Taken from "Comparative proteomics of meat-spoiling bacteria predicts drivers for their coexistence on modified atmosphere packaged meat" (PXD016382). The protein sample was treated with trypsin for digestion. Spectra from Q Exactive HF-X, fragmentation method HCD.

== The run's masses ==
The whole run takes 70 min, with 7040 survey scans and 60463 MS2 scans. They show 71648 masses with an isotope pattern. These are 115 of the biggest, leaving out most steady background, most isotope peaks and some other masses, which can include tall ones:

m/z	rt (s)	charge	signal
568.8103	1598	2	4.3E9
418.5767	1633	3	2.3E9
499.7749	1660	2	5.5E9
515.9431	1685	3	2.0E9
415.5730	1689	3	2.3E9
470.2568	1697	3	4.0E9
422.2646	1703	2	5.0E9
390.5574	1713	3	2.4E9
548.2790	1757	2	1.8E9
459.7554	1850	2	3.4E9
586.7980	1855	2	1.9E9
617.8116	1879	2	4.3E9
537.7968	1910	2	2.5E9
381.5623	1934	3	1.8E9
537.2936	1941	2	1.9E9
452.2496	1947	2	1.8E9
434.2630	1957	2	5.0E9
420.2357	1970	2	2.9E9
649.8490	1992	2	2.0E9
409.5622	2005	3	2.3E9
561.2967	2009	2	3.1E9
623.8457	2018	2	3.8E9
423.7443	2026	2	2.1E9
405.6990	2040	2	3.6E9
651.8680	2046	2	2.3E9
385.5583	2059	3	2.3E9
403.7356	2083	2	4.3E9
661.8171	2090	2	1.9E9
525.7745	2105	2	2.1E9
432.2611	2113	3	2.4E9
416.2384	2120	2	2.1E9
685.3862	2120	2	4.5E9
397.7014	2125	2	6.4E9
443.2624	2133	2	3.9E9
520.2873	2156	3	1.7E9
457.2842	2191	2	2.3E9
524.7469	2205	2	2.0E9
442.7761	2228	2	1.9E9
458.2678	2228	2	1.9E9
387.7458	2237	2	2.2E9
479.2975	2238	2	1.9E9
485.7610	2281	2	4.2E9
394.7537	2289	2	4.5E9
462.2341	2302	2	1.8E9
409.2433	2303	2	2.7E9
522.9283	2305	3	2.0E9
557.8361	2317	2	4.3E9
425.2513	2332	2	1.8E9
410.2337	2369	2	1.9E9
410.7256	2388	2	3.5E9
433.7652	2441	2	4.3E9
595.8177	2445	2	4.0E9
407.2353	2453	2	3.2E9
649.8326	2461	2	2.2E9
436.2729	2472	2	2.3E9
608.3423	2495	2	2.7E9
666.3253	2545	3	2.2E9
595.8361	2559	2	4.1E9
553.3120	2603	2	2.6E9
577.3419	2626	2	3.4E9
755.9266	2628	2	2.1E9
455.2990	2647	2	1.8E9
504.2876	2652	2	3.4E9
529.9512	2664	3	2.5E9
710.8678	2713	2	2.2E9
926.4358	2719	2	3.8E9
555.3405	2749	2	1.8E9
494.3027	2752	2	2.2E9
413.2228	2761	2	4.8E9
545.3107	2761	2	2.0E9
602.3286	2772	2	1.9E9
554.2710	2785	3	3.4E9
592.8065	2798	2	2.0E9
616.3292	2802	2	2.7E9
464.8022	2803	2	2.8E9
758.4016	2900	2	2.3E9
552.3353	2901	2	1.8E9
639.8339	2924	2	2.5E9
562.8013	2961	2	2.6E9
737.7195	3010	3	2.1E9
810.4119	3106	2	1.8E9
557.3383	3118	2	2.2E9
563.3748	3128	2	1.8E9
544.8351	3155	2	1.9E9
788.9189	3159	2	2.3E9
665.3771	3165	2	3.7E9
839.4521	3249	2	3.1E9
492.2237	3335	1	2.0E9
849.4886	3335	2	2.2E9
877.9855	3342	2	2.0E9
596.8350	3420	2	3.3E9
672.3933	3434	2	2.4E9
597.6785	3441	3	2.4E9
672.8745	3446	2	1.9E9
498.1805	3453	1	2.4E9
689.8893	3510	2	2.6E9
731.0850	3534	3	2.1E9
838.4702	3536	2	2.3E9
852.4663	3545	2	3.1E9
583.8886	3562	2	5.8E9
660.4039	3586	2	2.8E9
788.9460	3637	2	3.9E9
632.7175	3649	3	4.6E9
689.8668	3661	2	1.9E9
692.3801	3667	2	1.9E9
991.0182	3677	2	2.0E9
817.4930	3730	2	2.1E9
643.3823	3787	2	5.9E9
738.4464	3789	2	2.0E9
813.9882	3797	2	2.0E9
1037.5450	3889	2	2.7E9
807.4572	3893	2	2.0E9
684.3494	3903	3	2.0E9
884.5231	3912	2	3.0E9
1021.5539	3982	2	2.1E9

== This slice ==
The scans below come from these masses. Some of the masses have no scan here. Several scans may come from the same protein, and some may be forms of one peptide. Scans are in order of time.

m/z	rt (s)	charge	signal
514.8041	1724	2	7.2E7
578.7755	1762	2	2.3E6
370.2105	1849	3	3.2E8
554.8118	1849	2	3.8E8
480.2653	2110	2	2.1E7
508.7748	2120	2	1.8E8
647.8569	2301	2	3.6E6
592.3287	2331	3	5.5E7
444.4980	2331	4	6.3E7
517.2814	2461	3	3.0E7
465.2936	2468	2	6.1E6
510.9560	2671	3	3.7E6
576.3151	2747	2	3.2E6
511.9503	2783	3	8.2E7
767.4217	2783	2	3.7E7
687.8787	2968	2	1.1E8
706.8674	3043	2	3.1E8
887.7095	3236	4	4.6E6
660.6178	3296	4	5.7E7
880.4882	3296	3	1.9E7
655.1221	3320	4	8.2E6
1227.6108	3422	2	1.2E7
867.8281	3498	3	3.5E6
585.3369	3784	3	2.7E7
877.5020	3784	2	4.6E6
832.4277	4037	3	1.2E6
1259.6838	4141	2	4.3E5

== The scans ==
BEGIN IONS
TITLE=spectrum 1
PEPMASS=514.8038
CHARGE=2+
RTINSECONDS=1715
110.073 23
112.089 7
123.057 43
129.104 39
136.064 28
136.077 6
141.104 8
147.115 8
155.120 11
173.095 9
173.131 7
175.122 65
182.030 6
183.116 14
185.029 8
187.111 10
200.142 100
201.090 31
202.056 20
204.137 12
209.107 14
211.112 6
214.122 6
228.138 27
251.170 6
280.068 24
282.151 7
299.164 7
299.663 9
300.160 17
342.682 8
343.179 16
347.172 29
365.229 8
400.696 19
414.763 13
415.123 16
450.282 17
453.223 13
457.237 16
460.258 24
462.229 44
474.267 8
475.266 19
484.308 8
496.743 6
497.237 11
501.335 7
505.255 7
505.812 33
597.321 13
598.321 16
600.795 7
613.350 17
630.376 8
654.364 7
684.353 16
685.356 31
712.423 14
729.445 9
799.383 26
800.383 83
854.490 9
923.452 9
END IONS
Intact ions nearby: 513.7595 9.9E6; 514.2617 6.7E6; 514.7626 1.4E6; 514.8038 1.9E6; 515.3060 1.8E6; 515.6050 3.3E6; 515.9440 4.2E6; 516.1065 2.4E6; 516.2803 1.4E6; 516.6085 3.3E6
Sequence: EAVVEAVRR - 99%
Identified fragments: 112.089 = R-NH3 immonium, 173.095 = a2, 175.122 = y1, 201.090 = b2, 251.170 = y4 2+, 282.151 = b3-H2O, 300.160 = b3, 365.229 = y6 2+, 414.763 = y7 2+, 450.282 = y8 2+, 484.308 = y4-NH3, 501.335 = y4, 613.350 = y5-NH3, 630.376 = y5, 712.423 = y6-NH3, 729.445 = y6, 854.490 = b8

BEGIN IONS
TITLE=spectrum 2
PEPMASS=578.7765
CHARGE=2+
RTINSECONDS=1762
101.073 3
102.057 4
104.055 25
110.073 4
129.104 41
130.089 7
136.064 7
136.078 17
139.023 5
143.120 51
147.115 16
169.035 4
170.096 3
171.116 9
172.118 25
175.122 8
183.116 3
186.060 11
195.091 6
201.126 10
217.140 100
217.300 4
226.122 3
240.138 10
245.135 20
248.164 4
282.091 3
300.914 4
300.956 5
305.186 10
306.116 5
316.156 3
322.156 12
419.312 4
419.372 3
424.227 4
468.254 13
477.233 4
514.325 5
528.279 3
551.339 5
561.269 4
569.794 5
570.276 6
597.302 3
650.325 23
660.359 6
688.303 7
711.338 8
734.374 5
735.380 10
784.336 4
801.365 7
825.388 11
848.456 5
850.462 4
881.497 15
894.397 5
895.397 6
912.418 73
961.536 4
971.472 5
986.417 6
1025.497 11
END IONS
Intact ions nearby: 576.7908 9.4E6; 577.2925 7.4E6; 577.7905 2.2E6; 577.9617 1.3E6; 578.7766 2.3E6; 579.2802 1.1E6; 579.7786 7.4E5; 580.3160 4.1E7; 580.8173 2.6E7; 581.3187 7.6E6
Sequence: MLSNNEYGTK - 99%
Identified fragments: 102.057 = E immonium, 104.055 = M immonium, 129.104 = y1-H2O, 130.089 = y1-NH3, 136.078 = Y immonium, 147.115 = y1, 183.116 = int. LS-H2O, 201.126 = int. LS, 217.140 = a2, 245.135 = b2, 248.164 = y2, 305.186 = y3, 468.254 = y4, 597.302 = y5, 711.338 = y6, 825.388 = y7, 894.397 = y8-H2O, 895.397 = y8-NH3, 912.418 = y8, 1025.497 = y9

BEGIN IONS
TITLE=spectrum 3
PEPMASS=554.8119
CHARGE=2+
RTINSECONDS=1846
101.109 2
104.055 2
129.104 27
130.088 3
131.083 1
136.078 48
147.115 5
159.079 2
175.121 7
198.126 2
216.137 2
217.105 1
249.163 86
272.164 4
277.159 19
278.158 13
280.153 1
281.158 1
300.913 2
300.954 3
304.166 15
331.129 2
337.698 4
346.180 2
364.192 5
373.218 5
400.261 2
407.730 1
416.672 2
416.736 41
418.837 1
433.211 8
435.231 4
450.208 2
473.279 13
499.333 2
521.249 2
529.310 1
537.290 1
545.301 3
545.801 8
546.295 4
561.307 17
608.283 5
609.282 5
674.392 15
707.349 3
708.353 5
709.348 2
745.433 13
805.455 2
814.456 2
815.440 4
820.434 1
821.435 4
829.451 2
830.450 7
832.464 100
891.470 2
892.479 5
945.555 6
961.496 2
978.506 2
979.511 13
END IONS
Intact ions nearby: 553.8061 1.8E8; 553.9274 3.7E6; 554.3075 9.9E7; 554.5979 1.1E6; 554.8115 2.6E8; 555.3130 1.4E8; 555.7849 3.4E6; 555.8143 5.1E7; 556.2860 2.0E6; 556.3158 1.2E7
Sequence: YISALKEER - 99%
Identified fragments: 101.109 = K immonium, 131.083 = int. SA-CO, 136.078 = Y immonium, 159.079 = int. SA, 175.121 = y1, 249.163 = a2, 272.164 = int. ISA, 277.159 = b2, 281.158 = y4 2+, 304.166 = y2, 337.698 = y5 2+, 346.180 = b3-H2O, 364.192 = b3, 373.218 = y6 2+, 407.730 = y7-H2O 2+, 416.736 = y7 2+, 433.211 = y3, 435.231 = b4, 473.279 = y8 2+, 545.801 = prec-H2O 2+, 546.295 = prec-NH3 2+, 561.307 = y4, 674.392 = y5, 745.433 = y6, 805.455 = b7, 814.456 = y7-H2O, 815.440 = y7-NH3, 832.464 = y7, 945.555 = y8
Probably mixed in: KSALVSAGDMK/2 at m/z 553.81, with 147.115 = y1, 216.137 = b2, 278.158 = y2, 400.261 = b4, 450.208 = y4, 499.333 = b5, 521.249 = y5, 608.283 = y6, 707.349 = y7, 820.434 = y8, 829.451 = b9, 891.470 = y9, 978.506 = y10

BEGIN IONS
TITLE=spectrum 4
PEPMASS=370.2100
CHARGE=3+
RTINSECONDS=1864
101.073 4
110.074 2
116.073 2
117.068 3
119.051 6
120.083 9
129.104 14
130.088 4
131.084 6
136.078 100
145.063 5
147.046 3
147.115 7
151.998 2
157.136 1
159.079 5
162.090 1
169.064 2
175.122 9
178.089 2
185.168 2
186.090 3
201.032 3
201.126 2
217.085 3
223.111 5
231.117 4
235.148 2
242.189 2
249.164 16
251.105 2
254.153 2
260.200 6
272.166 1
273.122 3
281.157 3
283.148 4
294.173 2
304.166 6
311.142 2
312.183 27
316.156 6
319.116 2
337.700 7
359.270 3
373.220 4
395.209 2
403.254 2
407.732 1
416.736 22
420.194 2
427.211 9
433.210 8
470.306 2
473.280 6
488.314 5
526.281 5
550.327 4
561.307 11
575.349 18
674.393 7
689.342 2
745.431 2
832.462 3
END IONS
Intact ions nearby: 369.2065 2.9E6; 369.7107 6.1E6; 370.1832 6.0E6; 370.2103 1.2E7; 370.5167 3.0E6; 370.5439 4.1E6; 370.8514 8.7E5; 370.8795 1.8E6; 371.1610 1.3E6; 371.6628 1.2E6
Same neutral mass as scan 3, in a different charge state and at about the same time. Recurring here: that scan's y4 2+, y5, y5 2+, y6, y6 2+, y7, y7 2+ and y8 2+.
Sequence: YISALKEER - 99%
Identified fragments: 131.084 = int. SA-CO, 136.078 = Y immonium, 159.079 = int. SA, 175.122 = y1, 201.126 = int. IS, 242.189 = int. LK, 249.164 = a2, 254.153 = int. ISA-H2O, 272.166 = int. ISA, 281.157 = y4 2+, 304.166 = y2, 337.700 = y5 2+, 373.220 = y6 2+, 407.732 = y7-H2O 2+, 416.736 = y7 2+, 433.210 = y3, 473.280 = y8 2+, 561.307 = y4, 674.393 = y5, 745.431 = y6, 832.462 = y7

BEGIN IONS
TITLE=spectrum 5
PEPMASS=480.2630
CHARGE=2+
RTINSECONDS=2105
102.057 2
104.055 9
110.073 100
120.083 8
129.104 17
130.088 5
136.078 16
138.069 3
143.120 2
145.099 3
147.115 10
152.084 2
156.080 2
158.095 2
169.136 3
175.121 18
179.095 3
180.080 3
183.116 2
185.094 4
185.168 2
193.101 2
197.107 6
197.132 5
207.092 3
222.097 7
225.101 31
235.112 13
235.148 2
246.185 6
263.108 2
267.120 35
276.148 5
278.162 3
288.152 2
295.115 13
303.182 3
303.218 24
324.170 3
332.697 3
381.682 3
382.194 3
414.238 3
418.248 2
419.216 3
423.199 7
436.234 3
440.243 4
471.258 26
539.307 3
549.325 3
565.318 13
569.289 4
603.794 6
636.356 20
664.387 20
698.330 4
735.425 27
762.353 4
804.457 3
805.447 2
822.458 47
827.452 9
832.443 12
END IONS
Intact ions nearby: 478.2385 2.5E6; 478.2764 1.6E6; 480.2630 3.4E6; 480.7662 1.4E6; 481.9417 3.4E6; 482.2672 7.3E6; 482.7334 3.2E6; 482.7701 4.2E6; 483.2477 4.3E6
Sequence: HSVSIFNR - 98%
Identified fragments: 110.073 = H immonium, 120.083 = F immonium, 158.095 = y1-NH3, 175.121 = y1, 197.107 = a2, 207.092 = b2-H2O, 225.101 = b2, 324.170 = b3, 436.234 = y3, 471.258 = prec-H2O 2+, 549.325 = y4, 636.356 = y5, 735.425 = y6, 822.458 = y7

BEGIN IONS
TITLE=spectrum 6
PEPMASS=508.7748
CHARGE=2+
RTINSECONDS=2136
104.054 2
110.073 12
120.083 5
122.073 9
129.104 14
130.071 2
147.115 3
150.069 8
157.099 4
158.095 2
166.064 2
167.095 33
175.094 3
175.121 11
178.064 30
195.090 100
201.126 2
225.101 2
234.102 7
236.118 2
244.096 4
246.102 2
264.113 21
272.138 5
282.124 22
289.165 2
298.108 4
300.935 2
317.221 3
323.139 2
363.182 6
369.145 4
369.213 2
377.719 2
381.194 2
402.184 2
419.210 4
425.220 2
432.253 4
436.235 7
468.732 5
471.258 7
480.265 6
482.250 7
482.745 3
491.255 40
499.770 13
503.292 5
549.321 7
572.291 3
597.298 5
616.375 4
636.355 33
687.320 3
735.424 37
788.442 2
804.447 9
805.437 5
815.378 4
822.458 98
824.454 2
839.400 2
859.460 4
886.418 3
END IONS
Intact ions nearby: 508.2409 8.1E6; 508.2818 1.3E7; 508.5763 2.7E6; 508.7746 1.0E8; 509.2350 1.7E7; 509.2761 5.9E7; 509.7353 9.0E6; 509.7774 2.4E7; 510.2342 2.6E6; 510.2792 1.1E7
Compared with scan 5, the neutral mass is about 57.02 Da heavier. Recurring here: that scan's y1, y3, y4, y5, y6 and y7. Moved by the same mass: that scan's b2 to 282.124 (b3 here), b3 to 381.194 (b4 here).
Sequence: GHSVSIFNR - 99%
Identified fragments: 110.073 = H immonium, 120.083 = F immonium, 158.095 = y1-NH3, 167.095 = a2, 175.121 = y1, 195.090 = b2, 201.126 = int. SI, 225.101 = int. HS, 264.113 = b3-H2O, 272.138 = y2-NH3, 282.124 = b3, 289.165 = y2, 363.182 = b4-H2O, 381.194 = b4, 419.210 = y3-NH3, 436.235 = y3, 471.258 = y8-H2O 2+, 480.265 = y8 2+, 499.770 = prec-H2O 2+, 549.321 = y4, 636.355 = y5, 735.424 = y6, 804.447 = y7-H2O, 805.437 = y7-NH3, 822.458 = y7

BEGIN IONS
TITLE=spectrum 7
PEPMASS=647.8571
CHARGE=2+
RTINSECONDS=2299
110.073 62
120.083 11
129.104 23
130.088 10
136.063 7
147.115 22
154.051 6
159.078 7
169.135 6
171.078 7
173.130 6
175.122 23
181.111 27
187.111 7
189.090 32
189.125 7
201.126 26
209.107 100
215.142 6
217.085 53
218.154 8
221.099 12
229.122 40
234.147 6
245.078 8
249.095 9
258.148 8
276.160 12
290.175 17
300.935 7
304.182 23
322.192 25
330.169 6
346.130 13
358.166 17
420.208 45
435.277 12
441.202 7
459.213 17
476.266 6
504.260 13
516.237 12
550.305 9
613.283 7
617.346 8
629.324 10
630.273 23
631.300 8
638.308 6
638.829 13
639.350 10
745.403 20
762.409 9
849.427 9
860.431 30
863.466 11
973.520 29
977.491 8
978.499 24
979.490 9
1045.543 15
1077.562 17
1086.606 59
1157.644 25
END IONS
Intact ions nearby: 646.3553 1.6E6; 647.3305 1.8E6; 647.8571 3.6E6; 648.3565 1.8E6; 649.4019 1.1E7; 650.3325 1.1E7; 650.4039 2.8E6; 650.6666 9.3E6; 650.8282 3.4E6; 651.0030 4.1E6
Sequence: HALIDQLSGGQR - 99%
Identified fragments: 110.073 = H immonium, 173.130 = int. LS-CO, 175.122 = y1, 181.111 = a2, 201.126 = int. LS, 209.107 = b2, 229.122 = int. ID, 258.148 = int. LSG, 304.182 = b3-H2O, 322.192 = b3, 435.277 = b4, 504.260 = y5, 550.305 = b5, 617.346 = y6, 745.403 = y7, 860.431 = y8, 973.520 = y9, 1086.606 = y10, 1157.644 = y11

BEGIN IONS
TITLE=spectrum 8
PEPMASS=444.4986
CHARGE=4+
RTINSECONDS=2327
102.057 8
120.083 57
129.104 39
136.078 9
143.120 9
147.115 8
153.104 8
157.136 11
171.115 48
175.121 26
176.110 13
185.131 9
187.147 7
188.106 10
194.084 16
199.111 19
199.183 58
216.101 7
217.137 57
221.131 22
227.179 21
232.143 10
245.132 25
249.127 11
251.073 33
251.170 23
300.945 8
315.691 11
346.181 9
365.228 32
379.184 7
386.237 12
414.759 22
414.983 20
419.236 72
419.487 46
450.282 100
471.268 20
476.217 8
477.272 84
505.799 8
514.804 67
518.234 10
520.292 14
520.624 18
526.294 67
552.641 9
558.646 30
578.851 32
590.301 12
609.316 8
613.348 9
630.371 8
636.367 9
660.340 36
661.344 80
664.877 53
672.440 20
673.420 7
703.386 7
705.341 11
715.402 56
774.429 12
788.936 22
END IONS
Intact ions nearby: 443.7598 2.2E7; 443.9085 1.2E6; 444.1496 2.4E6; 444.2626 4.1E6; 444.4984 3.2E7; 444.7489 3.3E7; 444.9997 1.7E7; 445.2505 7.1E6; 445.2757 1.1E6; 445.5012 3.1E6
Against scan 1, the neutral mass is about 746.37 Da heavier. Recurring here: that scan's y1, y4 2+, y5, y6 2+, y7 2+ and y8 2+.
Sequence: TPFTGDKEAVVEAVRR - 99%
Identified fragments: 102.057 = E immonium, 120.083 = F immonium, 171.115 = a2, 175.121 = y1, 199.111 = b2, 217.137 = int. PF-CO, 221.131 = int. FT-CO, 245.132 = int. PF, 249.127 = int. FT, 251.170 = y4 2+, 315.691 = y5 2+, 346.181 = b3, 365.228 = y6 2+, 386.237 = y10 3+, 414.759 = y7 2+, 419.236 = y15 4+, 419.487 = y15 4+ 13C, 450.282 = y8 2+, 477.272 = y13 3+, 505.799 = y9-H2O 2+, 514.804 = y9 2+, 518.234 = int. PFTGD, 526.294 = y14 3+, 558.646 = y15 3+, 578.851 = y10 2+, 613.348 = y5-NH3, 630.371 = y5, 636.367 = y11 2+, 664.877 = y12 2+, 715.402 = y13 2+, 788.936 = y14 2+

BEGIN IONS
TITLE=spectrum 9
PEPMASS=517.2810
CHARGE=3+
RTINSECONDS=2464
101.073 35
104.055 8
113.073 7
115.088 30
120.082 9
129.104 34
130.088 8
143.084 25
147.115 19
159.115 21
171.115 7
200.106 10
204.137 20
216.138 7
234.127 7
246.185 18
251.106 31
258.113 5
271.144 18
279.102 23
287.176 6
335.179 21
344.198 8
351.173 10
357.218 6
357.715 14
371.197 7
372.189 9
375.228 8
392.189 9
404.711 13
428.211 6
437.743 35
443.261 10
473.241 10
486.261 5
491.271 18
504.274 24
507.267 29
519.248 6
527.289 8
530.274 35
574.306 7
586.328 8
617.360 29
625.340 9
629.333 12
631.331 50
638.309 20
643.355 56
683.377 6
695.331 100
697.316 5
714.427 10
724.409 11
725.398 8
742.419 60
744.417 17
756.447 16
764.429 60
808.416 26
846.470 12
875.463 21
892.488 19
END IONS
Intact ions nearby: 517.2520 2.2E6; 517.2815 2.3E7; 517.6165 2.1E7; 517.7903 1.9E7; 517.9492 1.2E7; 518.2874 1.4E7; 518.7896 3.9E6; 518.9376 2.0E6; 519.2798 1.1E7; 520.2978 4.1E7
Sequence: SKQEIGVIGM(ox)GVMGK - 50% / SKQEIGVIGMGVM(ox)GK - 50%
The doubt is over which residue is modified.
Identified fragments under the best match: 101.073 = Q immonium, 104.055 = M immonium, 129.104 = y1-H2O, 130.088 = y1-NH3, 147.115 = y1, 204.137 = y2, 216.138 = b2, 335.179 = y3, 344.198 = b3, 371.197 = int. QEI, 404.711 = y8 2+, 473.241 = b4, 491.271 = y5, 574.306 = y6-CH4SO, 586.328 = b5, 625.340 = b6-H2O, 631.331 = y7-CH4SO, 638.309 = y6, 643.355 = b6, 695.331 = y7, 714.427 = a7, 724.409 = b7-H2O, 725.398 = b7-NH3, 742.419 = b7, 744.417 = y8-CH4SO, 808.416 = y8
Probably mixed in: AAQFIEEVK/2 at m/z 517.79, with 143.084 = b2, 246.185 = y2, 271.144 = b3, 375.228 = y3, 504.274 = y4, 617.360 = y5, 764.429 = y6, 892.488 = y7

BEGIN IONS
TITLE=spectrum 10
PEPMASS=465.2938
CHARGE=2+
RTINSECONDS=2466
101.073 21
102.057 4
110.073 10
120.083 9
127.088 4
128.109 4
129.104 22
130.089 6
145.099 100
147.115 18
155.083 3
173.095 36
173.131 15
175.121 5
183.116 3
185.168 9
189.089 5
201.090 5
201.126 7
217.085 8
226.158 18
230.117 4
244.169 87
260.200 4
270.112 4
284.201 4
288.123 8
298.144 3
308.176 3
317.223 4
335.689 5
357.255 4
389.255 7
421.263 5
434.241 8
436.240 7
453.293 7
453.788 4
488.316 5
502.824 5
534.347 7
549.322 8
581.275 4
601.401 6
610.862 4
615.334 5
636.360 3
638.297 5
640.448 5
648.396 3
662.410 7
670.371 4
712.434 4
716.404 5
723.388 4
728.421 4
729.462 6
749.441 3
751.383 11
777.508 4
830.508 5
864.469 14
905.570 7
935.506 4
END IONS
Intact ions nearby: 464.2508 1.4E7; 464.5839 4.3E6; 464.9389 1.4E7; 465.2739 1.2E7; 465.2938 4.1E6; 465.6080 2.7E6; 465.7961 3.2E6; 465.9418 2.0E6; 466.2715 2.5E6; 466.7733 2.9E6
Sequence: VTQIVELK - 90%
Identified fragments: 101.073 = Q immonium, 102.057 = E immonium, 129.104 = y1-H2O, 130.089 = y1-NH3, 147.115 = y1, 173.131 = a2, 183.116 = b2-H2O, 201.126 = b2, 260.200 = y2, 488.316 = y4, 601.401 = y5, 712.434 = y6-NH3, 729.462 = y6, 830.508 = y7

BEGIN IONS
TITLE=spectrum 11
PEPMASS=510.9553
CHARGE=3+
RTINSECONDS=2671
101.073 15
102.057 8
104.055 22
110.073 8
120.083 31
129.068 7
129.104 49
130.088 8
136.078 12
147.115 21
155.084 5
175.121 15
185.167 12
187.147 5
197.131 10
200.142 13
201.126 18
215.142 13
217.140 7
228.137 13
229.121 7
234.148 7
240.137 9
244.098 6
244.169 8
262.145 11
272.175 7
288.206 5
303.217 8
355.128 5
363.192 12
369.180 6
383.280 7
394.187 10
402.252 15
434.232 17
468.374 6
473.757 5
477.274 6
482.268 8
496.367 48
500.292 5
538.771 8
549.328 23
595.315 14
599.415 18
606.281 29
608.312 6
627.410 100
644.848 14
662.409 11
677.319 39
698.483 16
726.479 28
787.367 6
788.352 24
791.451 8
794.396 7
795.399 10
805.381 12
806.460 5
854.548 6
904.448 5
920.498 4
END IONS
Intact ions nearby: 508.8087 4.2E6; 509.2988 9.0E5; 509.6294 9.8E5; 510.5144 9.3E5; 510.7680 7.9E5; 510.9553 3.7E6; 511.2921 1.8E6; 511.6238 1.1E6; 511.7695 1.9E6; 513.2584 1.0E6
Sequence: RILLMVQAGDATDK - 99%
Identified fragments: 101.073 = Q immonium, 104.055 = M immonium, 129.068 = int. AG, 129.104 = y1-H2O, 130.088 = y1-NH3, 147.115 = y1, 200.142 = int. VQ-CO, 228.137 = int. VQ, 244.098 = int. AGD, 262.145 = y2, 363.192 = y3, 383.280 = b3, 394.187 = y8-H2O 2+, 434.232 = y4, 468.374 = a4, 496.367 = b4, 599.415 = a5, 606.281 = y6, 627.410 = b5, 677.319 = y7, 698.483 = a6, 726.479 = b6, 787.367 = y8-H2O, 788.352 = y8-NH3, 805.381 = y8, 854.548 = b7, 904.448 = y9

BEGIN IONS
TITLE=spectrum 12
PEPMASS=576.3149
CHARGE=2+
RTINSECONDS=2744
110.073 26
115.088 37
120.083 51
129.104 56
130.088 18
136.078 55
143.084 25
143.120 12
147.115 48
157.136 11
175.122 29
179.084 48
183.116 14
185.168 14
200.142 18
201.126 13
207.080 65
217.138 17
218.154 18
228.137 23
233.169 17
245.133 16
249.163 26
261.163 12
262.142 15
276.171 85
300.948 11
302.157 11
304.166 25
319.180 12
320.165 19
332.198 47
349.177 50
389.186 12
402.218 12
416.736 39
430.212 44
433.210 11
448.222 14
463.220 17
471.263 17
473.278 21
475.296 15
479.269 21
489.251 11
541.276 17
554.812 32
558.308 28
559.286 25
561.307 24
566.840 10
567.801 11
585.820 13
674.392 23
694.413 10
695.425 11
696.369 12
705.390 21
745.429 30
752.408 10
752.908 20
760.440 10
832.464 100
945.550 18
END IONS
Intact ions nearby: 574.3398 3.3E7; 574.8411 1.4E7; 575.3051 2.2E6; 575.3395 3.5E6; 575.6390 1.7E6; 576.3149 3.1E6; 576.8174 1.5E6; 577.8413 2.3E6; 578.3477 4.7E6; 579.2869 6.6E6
Compared with scan 3, this peptide measures about 43.01 Da heavier. Shared peaks include that scan's y3, y4, y5, y6, y7, y7 2+, y8 and y8 2+. Moved by the same mass: scan 3's b2 to 320.165.
Sequence: (carb)-YISALKEER - 80%
Identified fragments: 136.078 = Y immonium, 175.122 = y1, 179.084 = a1, 207.080 = b1, 302.157 = b2-H2O, 304.166 = y2, 320.165 = b2, 389.186 = b3-H2O, 416.736 = y7 2+, 433.210 = y3, 473.278 = y8 2+, 561.307 = y4, 567.801 = prec-NH3 2+, 674.392 = y5, 745.429 = y6, 832.464 = y7, 945.550 = y8

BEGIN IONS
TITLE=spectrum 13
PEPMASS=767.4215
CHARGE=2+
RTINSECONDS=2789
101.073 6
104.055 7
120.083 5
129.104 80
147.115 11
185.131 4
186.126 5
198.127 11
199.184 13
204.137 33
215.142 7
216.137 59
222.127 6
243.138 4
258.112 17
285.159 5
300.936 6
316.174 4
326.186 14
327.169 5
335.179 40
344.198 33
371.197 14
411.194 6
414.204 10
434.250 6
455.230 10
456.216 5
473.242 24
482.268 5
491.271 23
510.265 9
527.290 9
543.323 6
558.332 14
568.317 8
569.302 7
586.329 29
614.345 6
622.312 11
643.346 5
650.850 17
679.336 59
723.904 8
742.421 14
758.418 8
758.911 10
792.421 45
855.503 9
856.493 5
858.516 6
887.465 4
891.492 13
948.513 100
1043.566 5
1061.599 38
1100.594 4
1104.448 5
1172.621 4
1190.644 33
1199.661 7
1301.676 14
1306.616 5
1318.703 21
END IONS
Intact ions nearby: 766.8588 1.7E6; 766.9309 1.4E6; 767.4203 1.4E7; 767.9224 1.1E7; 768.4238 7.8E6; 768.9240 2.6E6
Sequence: SKQEIGVIGMGVMGK - 99%
Identified fragments: 101.073 = Q immonium, 104.055 = M immonium, 129.104 = y1-H2O, 147.115 = y1, 186.126 = y2-H2O, 198.127 = b2-H2O, 204.137 = y2, 215.142 = int. EI-CO, 216.137 = b2, 243.138 = int. EI, 258.112 = int. QE, 326.186 = b3-H2O, 327.169 = b3-NH3, 335.179 = y3, 344.198 = b3, 371.197 = int. QEI, 434.250 = y4, 455.230 = b4-H2O, 456.216 = b4-NH3, 473.242 = b4, 491.271 = y5, 558.332 = a5, 568.317 = b5-H2O, 569.302 = b5-NH3, 586.329 = b5, 622.312 = y6, 643.346 = b6, 650.850 = y13-H2O 2+, 679.336 = y7, 723.904 = y14 2+, 742.421 = b7, 758.418 = prec-H2O 2+, 758.911 = prec-NH3 2+, 792.421 = y8, 855.503 = b8, 891.492 = y9, 948.513 = y10, 1043.566 = b10, 1061.599 = y11, 1100.594 = b11, 1190.644 = y12, 1199.661 = b12, 1301.676 = y13-NH3, 1318.703 = y13

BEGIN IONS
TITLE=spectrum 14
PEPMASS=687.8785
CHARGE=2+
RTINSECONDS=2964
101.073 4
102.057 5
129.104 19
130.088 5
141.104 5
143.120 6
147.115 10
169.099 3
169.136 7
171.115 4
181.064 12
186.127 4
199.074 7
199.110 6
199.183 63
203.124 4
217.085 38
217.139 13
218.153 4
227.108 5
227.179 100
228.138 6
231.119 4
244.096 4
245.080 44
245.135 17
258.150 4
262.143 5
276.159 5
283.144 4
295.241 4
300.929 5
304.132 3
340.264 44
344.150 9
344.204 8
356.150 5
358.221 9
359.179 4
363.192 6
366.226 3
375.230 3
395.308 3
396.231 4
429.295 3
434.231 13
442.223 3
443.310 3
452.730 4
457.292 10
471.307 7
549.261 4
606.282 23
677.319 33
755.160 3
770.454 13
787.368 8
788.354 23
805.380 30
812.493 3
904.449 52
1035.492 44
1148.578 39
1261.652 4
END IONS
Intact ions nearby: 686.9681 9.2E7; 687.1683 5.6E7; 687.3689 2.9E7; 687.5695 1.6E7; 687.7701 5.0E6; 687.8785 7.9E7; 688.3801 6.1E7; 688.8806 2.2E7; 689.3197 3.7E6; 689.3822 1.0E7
Compared with scan 11, this peptide measures about 156.10 Da lighter. Shared peaks include scan 11's y1, y2, y3, y4, y6, y7, y8 and y9. Moved by the same mass: that scan's b3 to 227.179 (b2 here), b4 to 340.264 (b3 here), b5 to 471.307 (b4 here).
Sequence: ILLMVQAGDATDK - 99%
Identified fragments: 101.073 = Q immonium, 129.104 = y1-H2O, 130.088 = y1-NH3, 147.115 = y1, 199.074 = int. TD-H2O, 199.183 = a2, 203.124 = int. MV-CO, 217.085 = int. TD, 217.139 = int. LM-CO, 227.179 = b2, 228.138 = int. VQ, 231.119 = int. MV, 244.096 = int. AGD, 245.135 = int. LM, 262.143 = y2, 340.264 = b3, 344.204 = int. LMV, 358.221 = int. LLM, 359.179 = int. MVQ, 363.192 = y3, 434.231 = y4, 443.310 = a4, 452.730 = y9 2+, 457.292 = int. LLMV, 471.307 = b4, 549.261 = y5, 606.282 = y6, 677.319 = y7, 787.368 = y8-H2O, 788.354 = y8-NH3, 805.380 = y8, 904.449 = y9, 1035.492 = y10, 1148.578 = y11, 1261.652 = y12

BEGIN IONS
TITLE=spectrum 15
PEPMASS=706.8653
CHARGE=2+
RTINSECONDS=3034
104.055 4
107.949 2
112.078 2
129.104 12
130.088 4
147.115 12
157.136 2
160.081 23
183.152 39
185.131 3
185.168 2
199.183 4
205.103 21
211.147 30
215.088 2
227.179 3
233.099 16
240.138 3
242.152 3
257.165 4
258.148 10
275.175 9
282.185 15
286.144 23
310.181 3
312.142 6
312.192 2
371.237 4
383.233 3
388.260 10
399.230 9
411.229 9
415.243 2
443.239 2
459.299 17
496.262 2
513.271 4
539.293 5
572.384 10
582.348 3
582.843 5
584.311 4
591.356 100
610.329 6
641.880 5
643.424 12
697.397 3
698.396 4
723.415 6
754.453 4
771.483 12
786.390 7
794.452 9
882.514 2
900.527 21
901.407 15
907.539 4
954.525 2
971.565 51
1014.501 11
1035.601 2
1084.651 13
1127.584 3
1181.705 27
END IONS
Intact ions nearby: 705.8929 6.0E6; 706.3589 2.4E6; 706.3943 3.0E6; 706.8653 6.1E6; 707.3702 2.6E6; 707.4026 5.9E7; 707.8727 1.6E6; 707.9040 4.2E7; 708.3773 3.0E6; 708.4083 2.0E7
Sequence: GDILIDGGNTFYK - 90%
Identified fragments: 129.104 = y1-H2O, 130.088 = y1-NH3, 147.115 = y1, 258.148 = a3, 286.144 = b3, 310.181 = y2, 371.237 = a4, 399.230 = b4, 786.390 = y7, 1014.501 = y9, 1127.584 = y10
Probably mixed in: MTPLAEQALALQK/2 at m/z 707.40, with 233.099 = b2, 275.175 = y2, 388.260 = y3, 443.239 = b4, 459.299 = y4, 572.384 = y5, 643.424 = y6, 771.483 = y7, 900.527 = y8, 971.565 = y9, 1084.651 = y10, 1181.705 = y11

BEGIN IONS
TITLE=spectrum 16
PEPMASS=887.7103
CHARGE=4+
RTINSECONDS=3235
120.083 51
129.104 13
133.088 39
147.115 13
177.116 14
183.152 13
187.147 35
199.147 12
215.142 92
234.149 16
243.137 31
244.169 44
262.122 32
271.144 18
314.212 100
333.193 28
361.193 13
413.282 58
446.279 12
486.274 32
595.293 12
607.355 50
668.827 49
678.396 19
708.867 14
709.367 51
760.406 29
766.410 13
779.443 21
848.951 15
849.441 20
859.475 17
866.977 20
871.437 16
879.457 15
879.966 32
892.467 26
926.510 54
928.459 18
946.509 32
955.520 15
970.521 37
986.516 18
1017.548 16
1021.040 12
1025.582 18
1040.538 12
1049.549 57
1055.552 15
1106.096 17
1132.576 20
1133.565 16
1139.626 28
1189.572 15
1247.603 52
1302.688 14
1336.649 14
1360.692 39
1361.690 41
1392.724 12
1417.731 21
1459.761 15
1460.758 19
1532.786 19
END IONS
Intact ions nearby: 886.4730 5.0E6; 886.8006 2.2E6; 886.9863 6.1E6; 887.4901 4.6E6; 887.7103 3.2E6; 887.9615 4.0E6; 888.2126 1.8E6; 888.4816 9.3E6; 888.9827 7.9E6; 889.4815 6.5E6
Sequence: RNAELSAEGFNFIGTGVSGGEEGALKGPAIMPGGQK picked at isotope +1 - 90%
Identified fragments: 120.083 = F immonium, 129.104 = y1-H2O, 147.115 = y1, 486.274 = y5, 595.293 = b11 2+, 668.827 = b12 2+, 848.951 = y18 2+, 871.437 = b8, 892.467 = y19 2+, 928.459 = b9, 955.520 = y10, 970.521 = y21 2+, 1021.040 = y22 2+, 1040.538 = y23-H2O 2+, 1049.549 = y23 2+, 1106.096 = y24 2+, 1189.572 = b11, 1336.649 = b12

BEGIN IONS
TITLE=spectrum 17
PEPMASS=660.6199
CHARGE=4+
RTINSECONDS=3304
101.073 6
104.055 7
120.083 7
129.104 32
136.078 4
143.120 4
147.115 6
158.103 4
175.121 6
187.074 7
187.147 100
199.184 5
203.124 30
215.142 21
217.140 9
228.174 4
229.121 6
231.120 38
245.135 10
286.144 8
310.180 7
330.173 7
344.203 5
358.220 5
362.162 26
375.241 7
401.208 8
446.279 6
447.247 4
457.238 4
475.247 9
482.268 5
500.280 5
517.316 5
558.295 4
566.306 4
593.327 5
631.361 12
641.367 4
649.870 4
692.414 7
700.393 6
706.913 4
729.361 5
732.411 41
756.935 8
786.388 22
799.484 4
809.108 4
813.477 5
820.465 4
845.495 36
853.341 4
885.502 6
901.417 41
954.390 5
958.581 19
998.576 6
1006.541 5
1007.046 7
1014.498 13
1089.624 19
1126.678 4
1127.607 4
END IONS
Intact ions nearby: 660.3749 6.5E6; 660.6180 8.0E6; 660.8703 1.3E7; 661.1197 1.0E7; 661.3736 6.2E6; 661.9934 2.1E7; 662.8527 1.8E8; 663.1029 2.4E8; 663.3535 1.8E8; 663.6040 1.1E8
Against scan 15, the neutral mass is about 1226.73 Da heavier. Shared peaks include scan 15's y1, y2, y7 and y9.
Sequence: TIDAVKPFLNKGDILIDGGNTFYK - 99%
Identified fragments: 120.083 = F immonium, 129.104 = y1-H2O, 136.078 = Y immonium, 147.115 = y1, 187.147 = a2, 215.142 = b2, 286.144 = int. DAV, 310.180 = y2, 330.173 = b3, 358.220 = int. PFL, 401.208 = b4, 482.268 = b5-H2O, 500.280 = b5, 558.295 = y4, 700.393 = b13 2+, 729.361 = y6, 756.935 = b14 2+, 786.388 = y7, 809.108 = y22 3+, 813.477 = b15 2+, 901.417 = y8, 1006.541 = y18 2+, 1007.046 = y18 2+ 13C, 1014.498 = y9
Probably mixed in: MVMLLTNAASIR/2 at m/z 660.37, with 175.121 = y1, 231.120 = b2, 362.162 = b3, 375.241 = y3, 446.279 = y4, 475.247 = b4, 517.316 = y5, 631.361 = y6, 732.411 = y7, 845.495 = y8, 958.581 = y9, 1089.624 = y10

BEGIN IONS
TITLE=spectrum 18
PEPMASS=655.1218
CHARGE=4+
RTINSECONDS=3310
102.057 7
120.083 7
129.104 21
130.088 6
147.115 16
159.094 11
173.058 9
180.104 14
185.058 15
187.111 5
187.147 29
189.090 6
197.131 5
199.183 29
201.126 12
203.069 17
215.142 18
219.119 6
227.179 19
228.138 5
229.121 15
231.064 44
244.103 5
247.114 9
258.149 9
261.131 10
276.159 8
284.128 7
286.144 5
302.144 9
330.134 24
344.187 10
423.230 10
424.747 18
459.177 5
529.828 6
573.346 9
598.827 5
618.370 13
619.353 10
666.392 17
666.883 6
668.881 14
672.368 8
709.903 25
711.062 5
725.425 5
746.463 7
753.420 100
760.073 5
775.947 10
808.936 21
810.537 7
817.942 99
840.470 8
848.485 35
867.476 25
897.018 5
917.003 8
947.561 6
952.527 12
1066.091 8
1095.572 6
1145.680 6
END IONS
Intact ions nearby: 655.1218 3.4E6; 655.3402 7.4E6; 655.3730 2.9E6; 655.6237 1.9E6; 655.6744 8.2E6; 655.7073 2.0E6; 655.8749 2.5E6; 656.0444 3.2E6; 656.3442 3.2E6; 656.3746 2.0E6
Sequence: ILLM(ox)VQAGDATDKTIDAVKPFLNK - 90%
Identified fragments: 120.083 = F immonium, 129.104 = y1-H2O, 130.088 = y1-NH3, 147.115 = y1, 199.183 = a2, 227.179 = b2, 618.370 = y5, 711.062 = y20 3+, 746.463 = y6, 760.073 = y21 3+, 917.003 = y17 2+, 952.527 = y18 2+, 1066.091 = y20 2+

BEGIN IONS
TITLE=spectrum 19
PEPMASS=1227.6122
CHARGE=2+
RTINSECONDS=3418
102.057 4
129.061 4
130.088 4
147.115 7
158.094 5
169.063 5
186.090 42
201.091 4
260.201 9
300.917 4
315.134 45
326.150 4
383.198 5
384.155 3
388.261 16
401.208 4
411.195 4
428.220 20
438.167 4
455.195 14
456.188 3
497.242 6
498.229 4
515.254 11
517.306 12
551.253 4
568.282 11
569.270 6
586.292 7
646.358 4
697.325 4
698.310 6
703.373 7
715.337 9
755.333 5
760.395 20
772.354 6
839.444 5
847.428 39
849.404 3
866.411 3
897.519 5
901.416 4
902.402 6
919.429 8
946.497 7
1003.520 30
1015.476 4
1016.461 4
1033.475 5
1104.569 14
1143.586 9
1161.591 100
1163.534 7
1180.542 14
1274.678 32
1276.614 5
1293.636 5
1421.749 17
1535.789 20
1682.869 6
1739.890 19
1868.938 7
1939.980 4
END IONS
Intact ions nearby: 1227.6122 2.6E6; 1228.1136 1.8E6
Sequence: NAELSAEGFNFIGTGVSGGEEGALK - 99%
Identified fragments: 102.057 = E immonium, 130.088 = y1-NH3, 147.115 = y1, 158.094 = a2, 169.063 = b2-NH3, 186.090 = b2, 201.091 = int. AE, 260.201 = y2, 315.134 = b3, 388.261 = y4, 401.208 = int. AELS, 411.195 = b4-NH3, 428.220 = b4, 497.242 = b5-H2O, 498.229 = b5-NH3, 515.254 = b5, 517.306 = y5, 568.282 = b6-H2O, 569.270 = b6-NH3, 586.292 = b6, 697.325 = b7-H2O, 698.310 = b7-NH3, 703.373 = y7, 715.337 = b7, 755.333 = b8-NH3, 760.395 = y8, 772.354 = b8, 847.428 = y9, 901.416 = b9-H2O, 902.402 = b9-NH3, 919.429 = b9, 946.497 = y10, 1003.520 = y11, 1033.475 = b10, 1104.569 = y12, 1143.586 = y13-H2O, 1161.591 = y13, 1180.542 = b11, 1274.678 = y14, 1276.614 = b12-NH3, 1293.636 = b12, 1421.749 = y15, 1535.789 = y16, 1682.869 = y17, 1739.890 = y18, 1868.938 = y19, 1939.980 = y20

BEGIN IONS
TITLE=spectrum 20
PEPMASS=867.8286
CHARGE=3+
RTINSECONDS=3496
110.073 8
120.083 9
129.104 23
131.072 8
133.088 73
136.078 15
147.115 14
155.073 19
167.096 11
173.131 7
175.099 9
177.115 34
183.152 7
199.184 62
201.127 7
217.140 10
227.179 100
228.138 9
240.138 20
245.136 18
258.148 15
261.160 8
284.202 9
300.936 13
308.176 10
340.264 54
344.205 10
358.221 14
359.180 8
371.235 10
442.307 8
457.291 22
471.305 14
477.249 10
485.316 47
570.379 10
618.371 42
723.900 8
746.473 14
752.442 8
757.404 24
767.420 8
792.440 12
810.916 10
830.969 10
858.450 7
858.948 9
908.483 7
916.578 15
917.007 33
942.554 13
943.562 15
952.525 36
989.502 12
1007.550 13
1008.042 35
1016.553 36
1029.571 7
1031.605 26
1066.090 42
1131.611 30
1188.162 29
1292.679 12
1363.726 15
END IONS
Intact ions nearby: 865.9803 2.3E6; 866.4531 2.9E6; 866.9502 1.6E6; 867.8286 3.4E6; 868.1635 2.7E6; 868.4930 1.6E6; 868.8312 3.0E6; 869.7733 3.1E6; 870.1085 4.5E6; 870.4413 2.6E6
Against scan 18, the neutral mass is about 15.99 Da lighter. The peaks in common include that scan's b2, y1, y5, y6, y17 2+, y18 2+ and y20 2+.
Sequence: ILLMVQAGDATDKTIDAVKPFLNK - 99%
Identified fragments: 120.083 = F immonium, 129.104 = y1-H2O, 147.115 = y1, 199.184 = a2, 217.140 = int. LM-CO, 227.179 = b2, 228.138 = int. VQ, 245.136 = int. LM, 261.160 = y2, 340.264 = b3, 344.205 = int. LMV, 358.221 = int. LLM, 359.180 = int. MVQ, 457.291 = int. LLMV, 471.305 = b4, 570.379 = b5, 618.371 = y5, 746.473 = y6, 792.440 = y22 3+, 916.578 = y8, 917.007 = y17 2+, 952.525 = y18 2+, 1007.550 = y19-H2O 2+, 1008.042 = y19-NH3 2+, 1016.553 = y19 2+, 1031.605 = y9, 1066.090 = y20 2+, 1131.611 = y21 2+, 1188.162 = y22 2+

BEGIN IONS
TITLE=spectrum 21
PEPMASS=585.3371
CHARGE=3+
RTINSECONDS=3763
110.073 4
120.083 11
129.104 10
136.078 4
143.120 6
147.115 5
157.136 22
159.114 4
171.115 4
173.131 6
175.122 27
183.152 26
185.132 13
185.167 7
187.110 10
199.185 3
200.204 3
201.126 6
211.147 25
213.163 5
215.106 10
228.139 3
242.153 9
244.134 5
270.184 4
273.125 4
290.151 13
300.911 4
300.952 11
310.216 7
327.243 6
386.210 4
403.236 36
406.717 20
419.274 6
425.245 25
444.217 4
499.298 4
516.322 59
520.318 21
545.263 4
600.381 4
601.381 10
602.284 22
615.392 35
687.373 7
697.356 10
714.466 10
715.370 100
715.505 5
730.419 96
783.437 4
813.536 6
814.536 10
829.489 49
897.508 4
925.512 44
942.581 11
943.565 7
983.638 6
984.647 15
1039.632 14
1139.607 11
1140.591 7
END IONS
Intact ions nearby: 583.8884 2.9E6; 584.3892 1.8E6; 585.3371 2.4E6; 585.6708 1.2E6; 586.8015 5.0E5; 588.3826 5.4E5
Sequence: KDAETGLPLVDVILDR - 99%
Identified fragments: 143.120 = int. GL-CO, 171.115 = int. GL, 175.122 = y1, 183.152 = int. LP-CO, 185.167 = int. LV-CO, 187.110 = int. VD-CO, 211.147 = int. LP, 213.163 = int. LV, 215.106 = int. VD, 244.134 = b2, 273.125 = y2-NH3, 290.151 = y2, 310.216 = int. PLV, 386.210 = y3-NH3, 403.236 = y3, 406.717 = b8 2+, 425.245 = int. PLVD, 444.217 = b4, 499.298 = y4-NH3, 516.322 = y4, 520.318 = y9 2+, 545.263 = b5, 602.284 = b6, 615.392 = y5, 687.373 = a7, 697.356 = b7-H2O, 715.370 = b7, 730.419 = y6, 829.489 = y7, 925.512 = b9, 942.581 = y8, 1039.632 = y9, 1139.607 = b11

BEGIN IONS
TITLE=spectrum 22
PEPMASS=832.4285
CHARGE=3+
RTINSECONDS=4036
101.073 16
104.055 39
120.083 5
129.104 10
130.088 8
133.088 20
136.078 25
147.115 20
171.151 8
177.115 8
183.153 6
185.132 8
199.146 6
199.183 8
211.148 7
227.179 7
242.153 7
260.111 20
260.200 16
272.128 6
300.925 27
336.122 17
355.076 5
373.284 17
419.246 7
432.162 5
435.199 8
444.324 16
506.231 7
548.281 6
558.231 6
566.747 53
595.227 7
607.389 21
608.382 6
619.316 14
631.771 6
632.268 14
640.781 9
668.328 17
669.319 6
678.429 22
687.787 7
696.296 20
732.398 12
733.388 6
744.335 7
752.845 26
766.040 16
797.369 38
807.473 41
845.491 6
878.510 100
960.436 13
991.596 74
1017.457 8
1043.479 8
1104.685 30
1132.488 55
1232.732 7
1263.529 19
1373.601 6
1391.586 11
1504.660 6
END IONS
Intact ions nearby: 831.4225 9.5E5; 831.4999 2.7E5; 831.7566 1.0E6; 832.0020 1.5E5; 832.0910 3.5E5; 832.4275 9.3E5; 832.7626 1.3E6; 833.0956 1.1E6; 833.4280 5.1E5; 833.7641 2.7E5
Sequence: M(ox)VHNGIEYGDMQLIAEAYALLK - 99%
Identified fragments: 101.073 = Q immonium, 104.055 = M immonium, 129.104 = y1-H2O, 130.088 = y1-NH3, 136.078 = Y immonium, 147.115 = y1, 185.132 = int. IA, 199.183 = int. LI-CO, 227.179 = int. LI, 242.153 = int. QL, 260.111 = int. MQ, 260.200 = y2, 272.128 = int. AEA, 336.122 = int. YGD, 373.284 = y3, 432.162 = int. GDMQ, 444.324 = y4, 558.231 = b10-NH3 2+, 566.747 = b10 2+, 607.389 = y5, 632.268 = b11 2+, 668.328 = b6, 678.429 = y6, 687.787 = b12-NH3 2+, 696.296 = b12 2+, 744.335 = b13-NH3 2+, 752.845 = b13 2+, 797.369 = b7, 807.473 = y7, 878.510 = y8, 960.436 = b8, 991.596 = y9, 1017.457 = b9, 1104.685 = y10, 1132.488 = b10, 1232.732 = y11, 1263.529 = b11, 1391.586 = b12

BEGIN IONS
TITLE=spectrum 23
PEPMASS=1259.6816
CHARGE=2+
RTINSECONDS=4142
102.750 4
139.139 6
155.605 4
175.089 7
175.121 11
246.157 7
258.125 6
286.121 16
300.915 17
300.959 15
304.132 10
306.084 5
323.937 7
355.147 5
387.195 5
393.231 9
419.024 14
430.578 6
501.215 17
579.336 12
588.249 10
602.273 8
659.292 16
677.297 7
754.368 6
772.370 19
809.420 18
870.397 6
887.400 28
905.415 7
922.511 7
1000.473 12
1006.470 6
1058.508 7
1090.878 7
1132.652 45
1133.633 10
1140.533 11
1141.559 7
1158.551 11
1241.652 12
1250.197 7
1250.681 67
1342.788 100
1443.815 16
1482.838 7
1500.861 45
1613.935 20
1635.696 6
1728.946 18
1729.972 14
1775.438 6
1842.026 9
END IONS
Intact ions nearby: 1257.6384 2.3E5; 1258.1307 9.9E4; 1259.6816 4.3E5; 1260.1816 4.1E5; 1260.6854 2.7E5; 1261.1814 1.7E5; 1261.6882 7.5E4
Sequence: W(ox)TSQSALDLGTPLPLITESVFAR - 70%
Identified fragments: 175.089 = a1, 175.121 = y1, 246.157 = y2, 286.121 = b2-H2O, 304.132 = b2, 387.195 = int. SALD, 393.231 = y3, 501.215 = b4-H2O, 579.336 = y5, 588.249 = b5-H2O, 659.292 = b6-H2O, 677.297 = b6, 772.370 = b7-H2O, 809.420 = y7, 887.400 = b8-H2O, 905.415 = b8, 922.511 = y8, 1000.473 = b9-H2O, 1058.508 = b10-NH3, 1132.652 = y10, 1158.551 = b11-H2O, 1250.681 = prec-H2O 2+, 1342.788 = y12, 1443.815 = y13, 1482.838 = y14-H2O, 1500.861 = y14, 1613.935 = y15, 1728.946 = y16, 1842.026 = y17

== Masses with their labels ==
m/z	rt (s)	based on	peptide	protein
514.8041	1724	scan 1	EAVVEAVRR	gndA
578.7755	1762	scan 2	MLSNNEYGTK	ABC transporter ATP-binding protein (A0A291BY22)
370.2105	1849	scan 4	YISALKEER	gndA
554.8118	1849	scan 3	YISALKEER	gndA
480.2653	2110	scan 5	HSVSIFNR	gndA
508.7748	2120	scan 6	GHSVSIFNR	gndA
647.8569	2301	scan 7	HALIDQLSGGQR	fhuC
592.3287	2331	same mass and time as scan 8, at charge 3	TPFTGDKEAVVEAVRR	gndA
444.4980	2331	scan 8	TPFTGDKEAVVEAVRR	gndA
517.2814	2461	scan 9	SKQEIGVIGM(ox)GVMGK (site uncertain)	gndA
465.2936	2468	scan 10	VTQIVELK	fhuC
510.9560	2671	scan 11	RILLMVQAGDATDK	gndA
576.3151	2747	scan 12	(carb)-YISALKEER (uncertain)	gndA, if the peptide is right
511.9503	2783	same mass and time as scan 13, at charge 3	SKQEIGVIGMGVMGK	gndA
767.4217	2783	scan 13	SKQEIGVIGMGVMGK	gndA
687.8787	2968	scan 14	ILLMVQAGDATDK	gndA
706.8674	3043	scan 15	GDILIDGGNTFYK	gndA
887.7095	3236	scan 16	RNAELSAEGFNFIGTGVSGGEEGALKGPAIMPGGQK picked at isotope +1	gndA
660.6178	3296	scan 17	TIDAVKPFLNKGDILIDGGNTFYK	gndA
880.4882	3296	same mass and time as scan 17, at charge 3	TIDAVKPFLNKGDILIDGGNTFYK	gndA
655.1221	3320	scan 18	ILLM(ox)VQAGDATDKTIDAVKPFLNK	gndA
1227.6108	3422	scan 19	NAELSAEGFNFIGTGVSGGEEGALK	gndA
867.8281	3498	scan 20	ILLMVQAGDATDKTIDAVKPFLNK	gndA
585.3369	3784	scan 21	KDAETGLPLVDVILDR	gndA
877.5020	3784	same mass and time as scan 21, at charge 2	KDAETGLPLVDVILDR	gndA
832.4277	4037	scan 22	M(ox)VHNGIEYGDMQLIAEAYALLK	gndA
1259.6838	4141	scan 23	W(ox)TSQSALDLGTPLPLITESVFAR (uncertain)	gndA, if the peptide is right

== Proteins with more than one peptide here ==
- Scans 1, 3, 4, 5, 6, 8, 9, 11, 13, 14, 15, 16, 17, 18, 19, 20, 21 and 22: 15 peptides of 6-phosphogluconate dehydrogenase, decarboxylating (gndA, A0A1D2LDY5). These scans cover residues 2-16, 26-34, 69-106, 111-146, 184-205, 242-257, 289-297 and 310-325 of its 471 residues. Scans 12 and 23 may belong here too.
- Scans 7 and 10: 2 peptides of ABC transporter ATP-binding protein (fhuC, A0A1D2LKN1). These scans cover residues 125-144 of its 265 residues.